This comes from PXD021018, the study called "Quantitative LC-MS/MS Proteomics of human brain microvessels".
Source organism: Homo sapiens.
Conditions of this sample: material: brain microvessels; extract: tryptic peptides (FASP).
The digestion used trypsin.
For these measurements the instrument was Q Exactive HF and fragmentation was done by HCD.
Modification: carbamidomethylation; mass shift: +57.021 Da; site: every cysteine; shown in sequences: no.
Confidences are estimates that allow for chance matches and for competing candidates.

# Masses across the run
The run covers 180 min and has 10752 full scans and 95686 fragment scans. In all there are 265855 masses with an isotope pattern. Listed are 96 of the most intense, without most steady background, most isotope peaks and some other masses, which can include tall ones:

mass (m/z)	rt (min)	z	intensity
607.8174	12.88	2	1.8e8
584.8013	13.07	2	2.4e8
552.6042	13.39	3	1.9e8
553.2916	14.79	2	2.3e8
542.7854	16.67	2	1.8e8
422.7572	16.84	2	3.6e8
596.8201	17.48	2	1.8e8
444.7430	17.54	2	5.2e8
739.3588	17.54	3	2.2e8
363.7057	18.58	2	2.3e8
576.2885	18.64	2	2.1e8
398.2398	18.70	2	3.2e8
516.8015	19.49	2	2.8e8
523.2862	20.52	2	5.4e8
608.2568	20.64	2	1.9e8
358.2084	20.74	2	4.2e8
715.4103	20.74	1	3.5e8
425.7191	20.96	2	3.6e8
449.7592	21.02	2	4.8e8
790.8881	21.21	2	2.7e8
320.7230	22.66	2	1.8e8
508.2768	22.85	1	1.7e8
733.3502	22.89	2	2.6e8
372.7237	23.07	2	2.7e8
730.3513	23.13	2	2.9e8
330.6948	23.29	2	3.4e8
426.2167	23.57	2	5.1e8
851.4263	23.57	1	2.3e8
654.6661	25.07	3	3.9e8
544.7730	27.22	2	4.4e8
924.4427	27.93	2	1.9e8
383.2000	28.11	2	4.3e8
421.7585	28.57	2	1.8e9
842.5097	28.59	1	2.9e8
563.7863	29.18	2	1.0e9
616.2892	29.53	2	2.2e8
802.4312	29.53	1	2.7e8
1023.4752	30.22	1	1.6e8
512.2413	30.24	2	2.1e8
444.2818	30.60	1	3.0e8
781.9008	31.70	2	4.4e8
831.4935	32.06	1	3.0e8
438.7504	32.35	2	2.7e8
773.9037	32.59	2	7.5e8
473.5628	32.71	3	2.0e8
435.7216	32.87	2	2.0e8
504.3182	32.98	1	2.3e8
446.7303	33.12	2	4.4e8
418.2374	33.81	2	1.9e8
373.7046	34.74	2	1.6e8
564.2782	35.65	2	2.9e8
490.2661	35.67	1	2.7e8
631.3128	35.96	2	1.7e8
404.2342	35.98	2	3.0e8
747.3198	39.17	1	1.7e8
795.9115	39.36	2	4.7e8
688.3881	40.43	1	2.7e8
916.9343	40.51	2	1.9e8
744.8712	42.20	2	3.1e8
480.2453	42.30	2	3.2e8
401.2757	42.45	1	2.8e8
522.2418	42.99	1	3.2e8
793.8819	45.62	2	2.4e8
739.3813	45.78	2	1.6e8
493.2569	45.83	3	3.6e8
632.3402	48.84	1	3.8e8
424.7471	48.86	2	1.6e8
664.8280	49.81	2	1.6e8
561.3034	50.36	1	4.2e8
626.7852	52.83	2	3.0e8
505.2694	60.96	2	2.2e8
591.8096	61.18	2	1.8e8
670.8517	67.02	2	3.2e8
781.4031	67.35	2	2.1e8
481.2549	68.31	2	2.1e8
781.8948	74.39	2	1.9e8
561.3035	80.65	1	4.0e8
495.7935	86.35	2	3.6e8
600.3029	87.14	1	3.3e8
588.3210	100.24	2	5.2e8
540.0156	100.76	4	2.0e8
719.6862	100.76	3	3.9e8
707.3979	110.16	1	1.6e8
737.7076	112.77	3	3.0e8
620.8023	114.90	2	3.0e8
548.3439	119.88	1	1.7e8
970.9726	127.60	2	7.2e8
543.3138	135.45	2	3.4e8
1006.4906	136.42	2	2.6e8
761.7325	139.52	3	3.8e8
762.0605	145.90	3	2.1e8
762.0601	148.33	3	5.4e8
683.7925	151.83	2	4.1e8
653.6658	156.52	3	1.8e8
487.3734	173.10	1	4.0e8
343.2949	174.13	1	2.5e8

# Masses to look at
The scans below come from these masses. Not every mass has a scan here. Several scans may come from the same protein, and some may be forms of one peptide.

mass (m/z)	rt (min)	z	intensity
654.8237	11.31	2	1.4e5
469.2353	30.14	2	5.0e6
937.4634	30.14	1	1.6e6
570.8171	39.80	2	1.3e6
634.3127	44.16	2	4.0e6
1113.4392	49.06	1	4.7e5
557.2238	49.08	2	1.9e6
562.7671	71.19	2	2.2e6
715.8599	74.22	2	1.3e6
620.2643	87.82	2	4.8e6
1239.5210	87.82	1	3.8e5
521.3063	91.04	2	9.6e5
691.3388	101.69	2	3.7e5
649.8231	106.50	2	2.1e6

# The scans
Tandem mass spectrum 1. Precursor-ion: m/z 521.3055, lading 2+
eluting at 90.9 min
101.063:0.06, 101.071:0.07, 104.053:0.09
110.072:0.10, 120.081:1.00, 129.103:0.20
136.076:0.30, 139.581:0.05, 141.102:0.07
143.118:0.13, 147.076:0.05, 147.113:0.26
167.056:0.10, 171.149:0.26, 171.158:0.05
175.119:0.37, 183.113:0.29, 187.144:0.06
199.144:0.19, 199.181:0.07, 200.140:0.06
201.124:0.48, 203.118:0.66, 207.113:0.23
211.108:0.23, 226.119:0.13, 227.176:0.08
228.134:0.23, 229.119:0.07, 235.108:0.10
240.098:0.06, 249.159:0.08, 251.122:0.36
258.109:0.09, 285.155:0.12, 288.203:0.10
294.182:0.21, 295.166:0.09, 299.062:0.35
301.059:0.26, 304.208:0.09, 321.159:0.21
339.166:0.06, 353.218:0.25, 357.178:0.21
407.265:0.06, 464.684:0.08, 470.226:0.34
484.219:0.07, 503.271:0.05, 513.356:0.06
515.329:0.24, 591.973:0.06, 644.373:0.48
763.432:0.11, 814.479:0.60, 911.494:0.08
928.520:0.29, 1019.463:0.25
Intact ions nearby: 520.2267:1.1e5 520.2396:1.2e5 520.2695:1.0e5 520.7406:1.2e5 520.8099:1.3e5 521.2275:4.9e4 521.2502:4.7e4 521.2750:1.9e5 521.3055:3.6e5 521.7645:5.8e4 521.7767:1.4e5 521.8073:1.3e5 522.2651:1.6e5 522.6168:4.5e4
Annotation: 175.12 -> y1 +R, 288.20 -> y2 +L, 515.33 -> y4 +NI, 644.37 -> y5 +E, 814.48 -> y7 +GL, 928.52 -> y8 +N, 228.13 -> b2 +LN, 285.16 -> b3 +G, 911.49 -> y8-NH3, 211.11 -> b2-NH3, 200.14 -> a2, 339.17 -> int. LEN-H2O, 357.18 -> int. LEN
Suggested sequence: LNGLENILR, near certain
Source protein: Importin subunit alpha-5 (KPNA1, P52294) (or a close relative)

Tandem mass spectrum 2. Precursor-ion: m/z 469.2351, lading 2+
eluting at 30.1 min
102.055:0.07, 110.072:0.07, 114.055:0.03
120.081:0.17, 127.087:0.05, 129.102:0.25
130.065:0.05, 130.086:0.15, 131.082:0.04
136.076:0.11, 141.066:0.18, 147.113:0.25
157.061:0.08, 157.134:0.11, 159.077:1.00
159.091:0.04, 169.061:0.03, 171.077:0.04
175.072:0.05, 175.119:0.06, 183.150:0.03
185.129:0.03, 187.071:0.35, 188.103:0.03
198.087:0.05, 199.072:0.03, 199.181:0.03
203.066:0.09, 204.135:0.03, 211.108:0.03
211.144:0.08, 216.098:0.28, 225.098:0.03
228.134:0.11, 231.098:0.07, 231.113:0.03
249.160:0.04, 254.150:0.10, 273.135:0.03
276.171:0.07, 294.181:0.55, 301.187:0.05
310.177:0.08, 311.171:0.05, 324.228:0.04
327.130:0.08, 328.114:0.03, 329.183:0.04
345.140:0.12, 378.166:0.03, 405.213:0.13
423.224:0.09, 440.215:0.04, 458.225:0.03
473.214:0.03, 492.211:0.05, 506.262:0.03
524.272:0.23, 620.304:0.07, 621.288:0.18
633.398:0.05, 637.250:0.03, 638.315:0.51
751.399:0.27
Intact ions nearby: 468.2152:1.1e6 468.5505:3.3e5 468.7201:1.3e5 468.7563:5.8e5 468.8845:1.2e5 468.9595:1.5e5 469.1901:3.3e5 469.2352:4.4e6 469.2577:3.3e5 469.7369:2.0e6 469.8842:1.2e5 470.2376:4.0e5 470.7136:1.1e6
Annotation: 147.11 -> y1 +K, 294.18 -> y2 +F, 423.22 -> y3 +E, 524.27 -> y4 +T, 638.32 -> y5 +N, 751.40 -> y6 +I, 187.07 -> b2 +DA, 129.10 -> y1-H2O, 130.09 -> y1-NH3, 276.17 -> y2-H2O, 405.21 -> y3-H2O, 506.26 -> y4-H2O, 620.30 -> y5-H2O, 621.29 -> y5-NH3, 169.06 -> b2-H2O, 159.08 -> a2, 157.13 -> int. AI-CO, 185.13 -> int. AI, 188.10 -> int. NT-CO, 198.09 -> int. NT-H2O, 216.10 -> int. NT, 228.13 -> int. IN, 231.10 -> int. TE, 311.17 -> int. INT-H2O, 327.13 -> int. NTE-H2O, 329.18 -> int. INT, 345.14 -> int. NTE, 378.17 -> int. TEF, 458.23 -> int. INTE, 492.21 -> int. NTEF, 102.06 -> imm(E), 120.08 -> imm(F)
Suggested sequence: DAINTEFK, near certain
Source protein: Vimentin (VIM, P08670)

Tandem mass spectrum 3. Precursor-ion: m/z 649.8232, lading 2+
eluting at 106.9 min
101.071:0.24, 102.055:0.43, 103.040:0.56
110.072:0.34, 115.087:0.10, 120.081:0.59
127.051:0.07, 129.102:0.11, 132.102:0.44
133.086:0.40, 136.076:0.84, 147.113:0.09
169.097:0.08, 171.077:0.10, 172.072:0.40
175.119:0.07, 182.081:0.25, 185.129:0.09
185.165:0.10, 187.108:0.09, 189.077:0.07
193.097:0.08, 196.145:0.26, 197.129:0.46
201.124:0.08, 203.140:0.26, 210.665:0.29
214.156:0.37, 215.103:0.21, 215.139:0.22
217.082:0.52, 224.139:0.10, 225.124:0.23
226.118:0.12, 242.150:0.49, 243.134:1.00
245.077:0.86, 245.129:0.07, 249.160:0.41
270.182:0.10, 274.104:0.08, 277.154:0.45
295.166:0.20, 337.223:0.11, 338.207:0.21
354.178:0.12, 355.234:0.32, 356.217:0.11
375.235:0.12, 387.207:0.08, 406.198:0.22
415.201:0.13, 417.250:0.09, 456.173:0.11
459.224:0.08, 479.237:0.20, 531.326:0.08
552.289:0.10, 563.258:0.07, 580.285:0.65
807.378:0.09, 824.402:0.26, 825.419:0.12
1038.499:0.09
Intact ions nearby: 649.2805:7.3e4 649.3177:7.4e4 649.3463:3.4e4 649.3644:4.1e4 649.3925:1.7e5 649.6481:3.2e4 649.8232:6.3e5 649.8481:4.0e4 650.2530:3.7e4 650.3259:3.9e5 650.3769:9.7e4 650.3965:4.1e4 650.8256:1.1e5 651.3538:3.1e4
Annotation: 132.10 -> y1 +L, 172.07 -> b2 +GN, 479.24 -> b5 +LGH, 580.29 -> b6 +T, 824.40 -> b8 +PF, 1038.50 -> b10 +VD, 243.13 -> y2-H2O, 563.26 -> b6-NH3, 807.38 -> b8-NH3, 552.29 -> a6, 459.22 -> int. PFVD, 102.06 -> imm(E), 110.07 -> imm(H), 120.08 -> imm(F)
Suggested sequence: GNLGHTPFVDEL, near certain
Source protein: Cytochrome b-c1 complex subunit 2, mitochondrial (UQCRC2, P22695)

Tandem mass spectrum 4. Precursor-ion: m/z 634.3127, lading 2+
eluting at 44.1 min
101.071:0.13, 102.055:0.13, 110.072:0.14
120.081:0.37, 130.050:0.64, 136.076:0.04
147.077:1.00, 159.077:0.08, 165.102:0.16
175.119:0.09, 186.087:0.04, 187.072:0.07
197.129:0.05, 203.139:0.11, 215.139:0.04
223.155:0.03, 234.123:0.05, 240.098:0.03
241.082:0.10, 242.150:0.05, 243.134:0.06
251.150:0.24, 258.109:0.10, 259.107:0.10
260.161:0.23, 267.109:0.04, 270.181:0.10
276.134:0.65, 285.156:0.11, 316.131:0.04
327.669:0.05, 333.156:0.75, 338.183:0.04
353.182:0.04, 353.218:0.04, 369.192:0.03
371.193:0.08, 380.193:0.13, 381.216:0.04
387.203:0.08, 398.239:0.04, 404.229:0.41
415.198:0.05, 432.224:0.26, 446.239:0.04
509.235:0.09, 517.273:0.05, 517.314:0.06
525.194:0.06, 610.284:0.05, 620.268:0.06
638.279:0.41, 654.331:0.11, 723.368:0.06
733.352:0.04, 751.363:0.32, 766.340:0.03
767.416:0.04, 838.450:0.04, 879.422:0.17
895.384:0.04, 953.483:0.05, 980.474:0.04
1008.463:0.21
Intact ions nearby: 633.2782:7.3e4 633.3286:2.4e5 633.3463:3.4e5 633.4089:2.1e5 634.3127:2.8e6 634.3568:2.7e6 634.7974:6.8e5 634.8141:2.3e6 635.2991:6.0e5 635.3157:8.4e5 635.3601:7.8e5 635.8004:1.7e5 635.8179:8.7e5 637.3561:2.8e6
Annotation: 147.08 -> y1 +Q, 260.16 -> y2 +L, 251.15 -> b2 +LH, 380.19 -> b3 +E, 509.24 -> b4 +E, 638.28 -> b5 +E, 751.36 -> b6 +I, 879.42 -> b7 +Q, 1008.46 -> b8 +E, 130.05 -> y1-NH3, 242.15 -> y2-H2O, 243.13 -> y2-NH3, 371.19 -> y3-H2O, 620.27 -> b5-H2O, 733.35 -> b6-H2O, 223.16 -> a2, 610.28 -> a5, 723.37 -> a6, 980.47 -> a8, 240.10 -> int. QE-H2O, 258.11 -> int. QE, 267.11 -> int. HE, 525.19 -> int. HEEE, 101.07 -> imm(Q), 102.06 -> imm(E), 110.07 -> imm(H)
Suggested sequence: LHEEEIQELQ, near certain
Source protein: Vimentin (VIM, P08670)

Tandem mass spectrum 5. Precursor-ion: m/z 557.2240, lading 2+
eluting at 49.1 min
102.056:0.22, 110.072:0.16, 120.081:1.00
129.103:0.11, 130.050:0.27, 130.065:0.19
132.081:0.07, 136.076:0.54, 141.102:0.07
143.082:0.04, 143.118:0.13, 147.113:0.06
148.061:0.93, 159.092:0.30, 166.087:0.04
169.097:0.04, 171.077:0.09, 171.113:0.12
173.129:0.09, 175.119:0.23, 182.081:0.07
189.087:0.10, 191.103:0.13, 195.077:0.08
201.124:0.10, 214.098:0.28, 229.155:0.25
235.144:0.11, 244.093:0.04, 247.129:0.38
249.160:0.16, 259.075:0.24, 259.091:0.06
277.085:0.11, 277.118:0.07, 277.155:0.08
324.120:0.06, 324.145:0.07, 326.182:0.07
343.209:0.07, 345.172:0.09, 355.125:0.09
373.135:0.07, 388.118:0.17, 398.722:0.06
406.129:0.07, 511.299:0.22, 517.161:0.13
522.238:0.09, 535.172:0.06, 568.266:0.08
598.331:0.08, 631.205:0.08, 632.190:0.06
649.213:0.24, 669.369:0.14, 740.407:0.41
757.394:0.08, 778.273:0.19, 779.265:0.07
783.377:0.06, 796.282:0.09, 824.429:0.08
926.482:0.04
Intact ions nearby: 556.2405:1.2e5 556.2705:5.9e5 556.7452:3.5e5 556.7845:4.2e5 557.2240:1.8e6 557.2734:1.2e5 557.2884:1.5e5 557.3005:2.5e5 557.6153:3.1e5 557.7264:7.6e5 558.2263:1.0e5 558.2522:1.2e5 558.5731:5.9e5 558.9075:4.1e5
Annotation: 148.06 -> y1 +E, 247.13 -> y2 +V, 277.09 -> b2 +EM(ox), 406.13 -> b3 +E, 535.17 -> b4 +E, 649.21 -> b5 +N, 796.28 -> b6 +F, 130.05 -> y1-H2O, 259.08 -> b2-H2O, 388.12 -> b3-H2O, 517.16 -> b4-H2O, 631.21 -> b5-H2O, 632.19 -> b5-NH3, 778.27 -> b6-H2O, 102.06 -> a1, 143.12 -> int. AV-CO, 171.11 -> int. AV, 244.09 -> int. EN, 259.09 -> int. EE, 355.13 -> int. EEN-H2O, 373.14 -> int. EEN, 120.08 -> imm(F)
Suggested sequence: EM(ox)EENFAVE, near certain
Source protein: Vimentin (VIM, P08670)

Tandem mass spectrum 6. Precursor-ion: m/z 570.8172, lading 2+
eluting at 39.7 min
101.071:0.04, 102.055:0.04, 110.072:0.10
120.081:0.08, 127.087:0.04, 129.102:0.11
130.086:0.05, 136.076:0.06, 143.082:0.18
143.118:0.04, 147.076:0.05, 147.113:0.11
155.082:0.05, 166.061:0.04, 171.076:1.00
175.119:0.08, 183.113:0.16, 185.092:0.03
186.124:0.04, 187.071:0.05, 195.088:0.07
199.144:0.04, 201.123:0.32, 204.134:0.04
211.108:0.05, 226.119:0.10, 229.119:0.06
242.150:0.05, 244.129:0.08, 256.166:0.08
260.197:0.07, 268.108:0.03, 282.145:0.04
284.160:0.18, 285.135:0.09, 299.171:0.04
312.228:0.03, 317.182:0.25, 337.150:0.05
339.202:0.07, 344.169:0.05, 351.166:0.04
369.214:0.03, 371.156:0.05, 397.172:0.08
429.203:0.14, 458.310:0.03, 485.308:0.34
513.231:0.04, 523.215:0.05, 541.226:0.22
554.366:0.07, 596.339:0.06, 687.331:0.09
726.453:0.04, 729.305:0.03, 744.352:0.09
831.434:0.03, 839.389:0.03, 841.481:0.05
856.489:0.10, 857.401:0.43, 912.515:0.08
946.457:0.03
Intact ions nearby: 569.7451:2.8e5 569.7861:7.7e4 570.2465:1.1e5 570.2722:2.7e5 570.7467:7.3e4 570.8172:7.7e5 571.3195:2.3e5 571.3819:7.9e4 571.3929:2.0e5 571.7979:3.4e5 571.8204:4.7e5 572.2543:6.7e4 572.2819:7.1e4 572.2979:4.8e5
Annotation: 147.11 -> y1 +K, 260.20 -> y2 +L, 485.31 -> y4 +PQ, 726.45 -> y6 +LQ, 841.48 -> y7 +D, 912.52 -> y8 +A, 229.12 -> b2 +EV, 129.10 -> y1-H2O, 130.09 -> y1-NH3, 596.34 -> y5-NH3, 211.11 -> b2-H2O, 282.15 -> b3-H2O, 397.17 -> b4-H2O, 102.06 -> a1, 201.12 -> a2, 339.20 -> int. LQP, 101.07 -> imm(Q)
Suggested sequence: EVADLQPQLK, near certain
Source protein: Cytochrome b-c1 complex subunit 2, mitochondrial (UQCRC2, P22695)

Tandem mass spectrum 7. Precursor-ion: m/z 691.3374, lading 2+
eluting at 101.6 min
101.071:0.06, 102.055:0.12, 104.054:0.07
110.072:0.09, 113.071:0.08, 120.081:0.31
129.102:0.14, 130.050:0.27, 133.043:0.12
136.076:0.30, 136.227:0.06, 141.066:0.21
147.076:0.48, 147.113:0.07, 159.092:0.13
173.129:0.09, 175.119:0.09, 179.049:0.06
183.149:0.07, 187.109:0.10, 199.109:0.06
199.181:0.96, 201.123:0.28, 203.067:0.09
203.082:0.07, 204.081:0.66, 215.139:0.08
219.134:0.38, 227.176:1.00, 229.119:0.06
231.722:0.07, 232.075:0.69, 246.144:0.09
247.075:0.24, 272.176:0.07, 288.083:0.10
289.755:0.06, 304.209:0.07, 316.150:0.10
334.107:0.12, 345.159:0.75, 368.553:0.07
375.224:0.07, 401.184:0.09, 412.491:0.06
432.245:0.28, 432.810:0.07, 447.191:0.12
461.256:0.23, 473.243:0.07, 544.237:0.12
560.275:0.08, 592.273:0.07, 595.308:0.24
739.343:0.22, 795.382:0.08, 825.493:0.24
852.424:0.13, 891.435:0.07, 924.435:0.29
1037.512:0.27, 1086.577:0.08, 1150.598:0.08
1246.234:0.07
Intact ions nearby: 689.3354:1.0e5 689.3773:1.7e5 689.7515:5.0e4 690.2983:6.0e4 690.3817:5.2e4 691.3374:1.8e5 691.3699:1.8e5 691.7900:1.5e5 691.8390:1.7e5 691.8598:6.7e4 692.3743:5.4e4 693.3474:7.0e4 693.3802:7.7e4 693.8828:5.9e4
Annotation: 147.11 -> y1 +K, 375.22 -> y3 +LD, 432.25 -> y4 +G, 595.31 -> y5 +Y, 795.38 -> y7 +EA, 924.44 -> y8 +E, 1037.51 -> y9 +I, 1150.60 -> y10 +L, 232.08 -> b2 +CA, 345.16 -> b3 +L, 129.10 -> y1-H2O, 133.04 -> a1, 204.08 -> a2, 102.06 -> imm(E), 136.08 -> imm(Y)
Suggested sequence: CALIEEAYGLDK, near certain
Source protein: Importin subunit alpha-5 (KPNA1, P52294) (or a close relative)

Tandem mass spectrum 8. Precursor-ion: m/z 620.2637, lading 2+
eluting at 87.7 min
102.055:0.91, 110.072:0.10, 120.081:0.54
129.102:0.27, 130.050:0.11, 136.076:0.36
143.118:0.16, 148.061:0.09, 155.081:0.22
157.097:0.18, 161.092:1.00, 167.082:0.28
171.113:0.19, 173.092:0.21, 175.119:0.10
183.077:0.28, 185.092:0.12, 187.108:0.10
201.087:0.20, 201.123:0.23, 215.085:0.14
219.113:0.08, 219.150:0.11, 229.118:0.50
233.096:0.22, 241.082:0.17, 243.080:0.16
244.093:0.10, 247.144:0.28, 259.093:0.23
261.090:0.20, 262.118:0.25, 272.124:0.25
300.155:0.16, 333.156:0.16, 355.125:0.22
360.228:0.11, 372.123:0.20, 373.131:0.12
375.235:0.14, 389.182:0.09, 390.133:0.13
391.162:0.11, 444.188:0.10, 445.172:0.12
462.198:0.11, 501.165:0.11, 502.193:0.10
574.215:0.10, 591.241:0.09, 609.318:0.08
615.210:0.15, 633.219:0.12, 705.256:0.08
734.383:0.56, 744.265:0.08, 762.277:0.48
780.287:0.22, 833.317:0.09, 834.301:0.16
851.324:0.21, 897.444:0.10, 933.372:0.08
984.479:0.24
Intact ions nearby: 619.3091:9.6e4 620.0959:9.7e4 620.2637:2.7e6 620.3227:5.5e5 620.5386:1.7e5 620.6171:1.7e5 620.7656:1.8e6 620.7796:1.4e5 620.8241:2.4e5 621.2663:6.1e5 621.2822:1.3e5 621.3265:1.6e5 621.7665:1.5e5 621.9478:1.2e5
Annotation: 161.09 -> y2 +AA, 261.09 -> b2 +EM, 390.13 -> b3 +E, 633.22 -> b5 +EN, 780.29 -> b6 +F, 851.32 -> b7 +A, 272.12 -> y3-H2O, 243.08 -> b2-H2O, 372.12 -> b3-H2O, 501.17 -> b4-H2O, 615.21 -> b5-H2O, 762.28 -> b6-H2O, 833.32 -> b7-H2O, 834.30 -> b7-NH3, 933.37 -> b8-NH3, 102.06 -> a1, 233.10 -> a2, 300.16 -> int. AVE, 333.16 -> int. NFA, 391.16 -> int. ENF, 462.20 -> int. ENFA, 120.08 -> imm(F)
Suggested sequence: EMEENFAVEAA, near certain
Source protein: Vimentin (VIM, P08670)

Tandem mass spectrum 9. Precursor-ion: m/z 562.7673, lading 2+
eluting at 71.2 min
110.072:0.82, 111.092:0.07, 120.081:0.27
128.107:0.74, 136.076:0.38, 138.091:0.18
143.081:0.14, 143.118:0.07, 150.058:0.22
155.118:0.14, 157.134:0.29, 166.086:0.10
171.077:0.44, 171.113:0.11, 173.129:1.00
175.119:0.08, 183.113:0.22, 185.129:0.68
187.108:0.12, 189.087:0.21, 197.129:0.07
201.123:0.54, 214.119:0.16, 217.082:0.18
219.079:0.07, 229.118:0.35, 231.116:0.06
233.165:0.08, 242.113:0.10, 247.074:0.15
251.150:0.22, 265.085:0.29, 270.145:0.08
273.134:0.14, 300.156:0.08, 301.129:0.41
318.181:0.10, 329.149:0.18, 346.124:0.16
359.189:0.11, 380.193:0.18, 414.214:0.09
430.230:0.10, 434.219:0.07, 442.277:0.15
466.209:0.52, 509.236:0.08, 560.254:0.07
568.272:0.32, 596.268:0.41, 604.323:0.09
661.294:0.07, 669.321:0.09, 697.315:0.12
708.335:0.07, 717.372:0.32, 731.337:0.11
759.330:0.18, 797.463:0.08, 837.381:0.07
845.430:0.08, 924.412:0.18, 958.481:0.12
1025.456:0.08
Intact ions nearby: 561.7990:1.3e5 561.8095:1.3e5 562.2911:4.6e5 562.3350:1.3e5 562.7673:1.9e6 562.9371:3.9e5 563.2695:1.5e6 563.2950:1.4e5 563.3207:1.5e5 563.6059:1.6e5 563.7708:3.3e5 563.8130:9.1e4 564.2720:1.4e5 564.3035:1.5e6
Annotation: 166.09 -> y1 +F, 329.15 -> y2 +Y, 466.21 -> y3 +H, 708.34 -> y5 +EL, 837.38 -> y6 +E, 924.41 -> y7 +S, 1025.46 -> y8 +T, 201.12 -> b2 +VT, 183.11 -> b2-H2O, 270.15 -> b3-H2O, 173.13 -> a2, 346.12 -> int. SEE, 380.19 -> int. ELH, 414.21 -> int. LHY, 509.24 -> int. EELH, 110.07 -> imm(H), 120.08 -> imm(F), 136.08 -> imm(Y)
Suggested sequence: VTSEELHYF, near certain
Source protein: Cytochrome b-c1 complex subunit 2, mitochondrial (UQCRC2, P22695)

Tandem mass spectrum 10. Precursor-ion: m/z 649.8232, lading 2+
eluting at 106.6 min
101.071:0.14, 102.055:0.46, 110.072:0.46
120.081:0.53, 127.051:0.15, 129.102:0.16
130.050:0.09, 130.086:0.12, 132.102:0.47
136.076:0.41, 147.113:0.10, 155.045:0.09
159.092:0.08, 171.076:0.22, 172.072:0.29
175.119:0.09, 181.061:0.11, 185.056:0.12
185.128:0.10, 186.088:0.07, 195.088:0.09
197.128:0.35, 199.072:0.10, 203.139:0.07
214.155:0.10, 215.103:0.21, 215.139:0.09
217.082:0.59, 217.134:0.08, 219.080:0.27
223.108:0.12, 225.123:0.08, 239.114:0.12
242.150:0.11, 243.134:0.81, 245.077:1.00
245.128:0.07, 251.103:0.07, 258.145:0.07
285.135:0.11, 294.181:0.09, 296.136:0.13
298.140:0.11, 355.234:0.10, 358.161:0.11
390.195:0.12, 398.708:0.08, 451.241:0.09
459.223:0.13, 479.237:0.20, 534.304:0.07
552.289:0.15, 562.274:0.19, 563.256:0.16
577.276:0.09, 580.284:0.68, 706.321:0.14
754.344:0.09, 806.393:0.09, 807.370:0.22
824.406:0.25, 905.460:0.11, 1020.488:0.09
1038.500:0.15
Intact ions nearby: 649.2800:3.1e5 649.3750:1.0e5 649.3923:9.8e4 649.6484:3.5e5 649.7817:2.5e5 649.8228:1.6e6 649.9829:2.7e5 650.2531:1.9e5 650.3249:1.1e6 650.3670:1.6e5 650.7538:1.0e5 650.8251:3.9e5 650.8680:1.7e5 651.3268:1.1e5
Same precursor as scan 3 and at about the same time. Recurring here: that scan's b2, b5, b6, b8, b10 and y1.
Annotation: 132.10 -> y1 +L, 172.07 -> b2 +GN, 479.24 -> b5 +LGH, 580.28 -> b6 +T, 824.41 -> b8 +PF, 1038.50 -> b10 +VD, 243.13 -> y2-H2O, 358.16 -> y3-H2O, 155.05 -> b2-NH3, 562.27 -> b6-H2O, 563.26 -> b6-NH3, 806.39 -> b8-H2O, 905.46 -> b9-H2O, 1020.49 -> b10-H2O, 451.24 -> a5, 552.29 -> a6, 296.14 -> int. GHT, 459.22 -> int. PFVD, 102.06 -> imm(E), 110.07 -> imm(H), 120.08 -> imm(F)
Suggested sequence: GNLGHTPFVDEL, near certain
Source protein: Cytochrome b-c1 complex subunit 2, mitochondrial (UQCRC2, P22695)

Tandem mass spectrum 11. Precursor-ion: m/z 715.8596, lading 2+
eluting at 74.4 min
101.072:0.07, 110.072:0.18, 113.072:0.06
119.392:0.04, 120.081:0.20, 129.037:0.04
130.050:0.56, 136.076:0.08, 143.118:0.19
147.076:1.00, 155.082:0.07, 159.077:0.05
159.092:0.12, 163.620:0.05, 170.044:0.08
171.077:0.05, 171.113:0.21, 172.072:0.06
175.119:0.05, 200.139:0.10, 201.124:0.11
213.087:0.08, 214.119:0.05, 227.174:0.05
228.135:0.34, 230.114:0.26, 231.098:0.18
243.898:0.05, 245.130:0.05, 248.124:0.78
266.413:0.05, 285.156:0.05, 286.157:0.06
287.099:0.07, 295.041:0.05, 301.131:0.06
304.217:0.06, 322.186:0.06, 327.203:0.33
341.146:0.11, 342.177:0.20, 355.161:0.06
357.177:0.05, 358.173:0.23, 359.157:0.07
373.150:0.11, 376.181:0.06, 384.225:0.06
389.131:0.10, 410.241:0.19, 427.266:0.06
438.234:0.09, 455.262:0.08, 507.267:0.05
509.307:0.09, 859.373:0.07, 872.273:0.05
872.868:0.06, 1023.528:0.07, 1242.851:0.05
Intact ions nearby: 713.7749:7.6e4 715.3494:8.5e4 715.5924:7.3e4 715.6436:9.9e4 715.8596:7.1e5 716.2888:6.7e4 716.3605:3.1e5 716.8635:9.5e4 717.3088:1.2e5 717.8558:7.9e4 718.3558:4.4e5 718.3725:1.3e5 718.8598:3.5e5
Annotation: 147.08 -> y1 +Q, 248.12 -> y2 +T, 376.18 -> y3 +Q, 171.11 -> b2 +AV, 228.14 -> b3 +G, 342.18 -> b4 +N, 455.26 -> b5 +I, 130.05 -> y1-NH3, 230.11 -> y2-H2O, 231.10 -> y2-NH3, 358.17 -> y3-H2O, 359.16 -> y3-NH3, 859.37 -> y8-H2O, 438.23 -> b5-NH3, 143.12 -> a2, 200.14 -> a3, 427.27 -> a5, 159.08 -> int. TG, 172.07 -> int. GN, 201.12 -> int. VT, 285.16 -> int. GNI, 327.20 -> int. NIV, 357.18 -> int. DIQ, 384.23 -> int. VGNI, 389.13 -> int. TGDD, 101.07 -> imm(Q)
Suggested sequence: AVGNIVTGDDIQTQ, near certain
Source protein: Importin subunit alpha-5 (KPNA1, P52294) (or a close relative)

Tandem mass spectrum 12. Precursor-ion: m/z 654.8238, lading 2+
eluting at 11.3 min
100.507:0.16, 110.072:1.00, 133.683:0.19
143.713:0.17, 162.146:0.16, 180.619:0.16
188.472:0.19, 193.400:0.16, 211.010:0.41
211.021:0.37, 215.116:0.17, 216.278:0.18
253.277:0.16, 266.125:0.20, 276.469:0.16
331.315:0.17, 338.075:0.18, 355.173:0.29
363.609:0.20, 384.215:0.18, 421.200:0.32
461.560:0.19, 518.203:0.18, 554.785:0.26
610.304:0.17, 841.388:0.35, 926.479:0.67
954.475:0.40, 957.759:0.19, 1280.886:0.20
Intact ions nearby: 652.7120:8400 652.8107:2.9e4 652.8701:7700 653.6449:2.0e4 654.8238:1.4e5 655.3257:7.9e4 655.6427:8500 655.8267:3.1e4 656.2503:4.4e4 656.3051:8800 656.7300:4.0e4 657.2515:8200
Annotation: 355.17 -> y3 +HQA, 841.39 -> b8, 421.20 -> b8++, 954.48 -> b9 +L, 610.30 -> b11++ +HQ, 926.48 -> a9, 110.07 -> imm(H)
Suggested sequence: RGSNTTSHLHQA, likely
Source protein: Cytochrome b-c1 complex subunit 2, mitochondrial (UQCRC2, P22695), if the peptide is right

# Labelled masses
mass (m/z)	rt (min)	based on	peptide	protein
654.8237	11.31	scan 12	RGSNTTSHLHQA (uncertain)	UQCRC2, if the peptide is right
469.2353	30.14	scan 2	DAINTEFK	VIM
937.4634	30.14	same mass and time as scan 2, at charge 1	DAINTEFK	VIM
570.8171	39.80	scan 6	EVADLQPQLK	UQCRC2
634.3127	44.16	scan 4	LHEEEIQELQ	VIM
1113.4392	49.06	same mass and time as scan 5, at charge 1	EM(ox)EENFAVE	VIM
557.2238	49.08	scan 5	EM(ox)EENFAVE	VIM
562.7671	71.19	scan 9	VTSEELHYF	UQCRC2
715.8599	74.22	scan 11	AVGNIVTGDDIQTQ	KPNA1 (or a close relative)
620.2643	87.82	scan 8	EMEENFAVEAA	VIM
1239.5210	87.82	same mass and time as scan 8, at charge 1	EMEENFAVEAA	VIM
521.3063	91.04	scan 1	LNGLENILR	KPNA1 (or a close relative)
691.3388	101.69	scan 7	CALIEEAYGLDK	KPNA1 (or a close relative)
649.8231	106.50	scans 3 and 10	GNLGHTPFVDEL	UQCRC2

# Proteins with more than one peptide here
- Scans 1, 7 and 11: 3 peptides of Importin subunit alpha-5 (KPNA1, P52294). These scans cover residues 319-332, 444-452 and 469-480 of its 538 residues. Each could also come from a close relative.
- Scans 2, 4, 5 and 8: 4 peptides of Vimentin (VIM, P08670). These scans cover residues 90-97, 237-246 and 346-356 of its 466 residues.
- Scans 3, 6, 9 and 10: 3 peptides of Cytochrome b-c1 complex subunit 2, mitochondrial (UQCRC2, P22695). These scans cover residues 150-159, 200-208 and 442-453 of its 453 residues. Scan 12 may belong here too.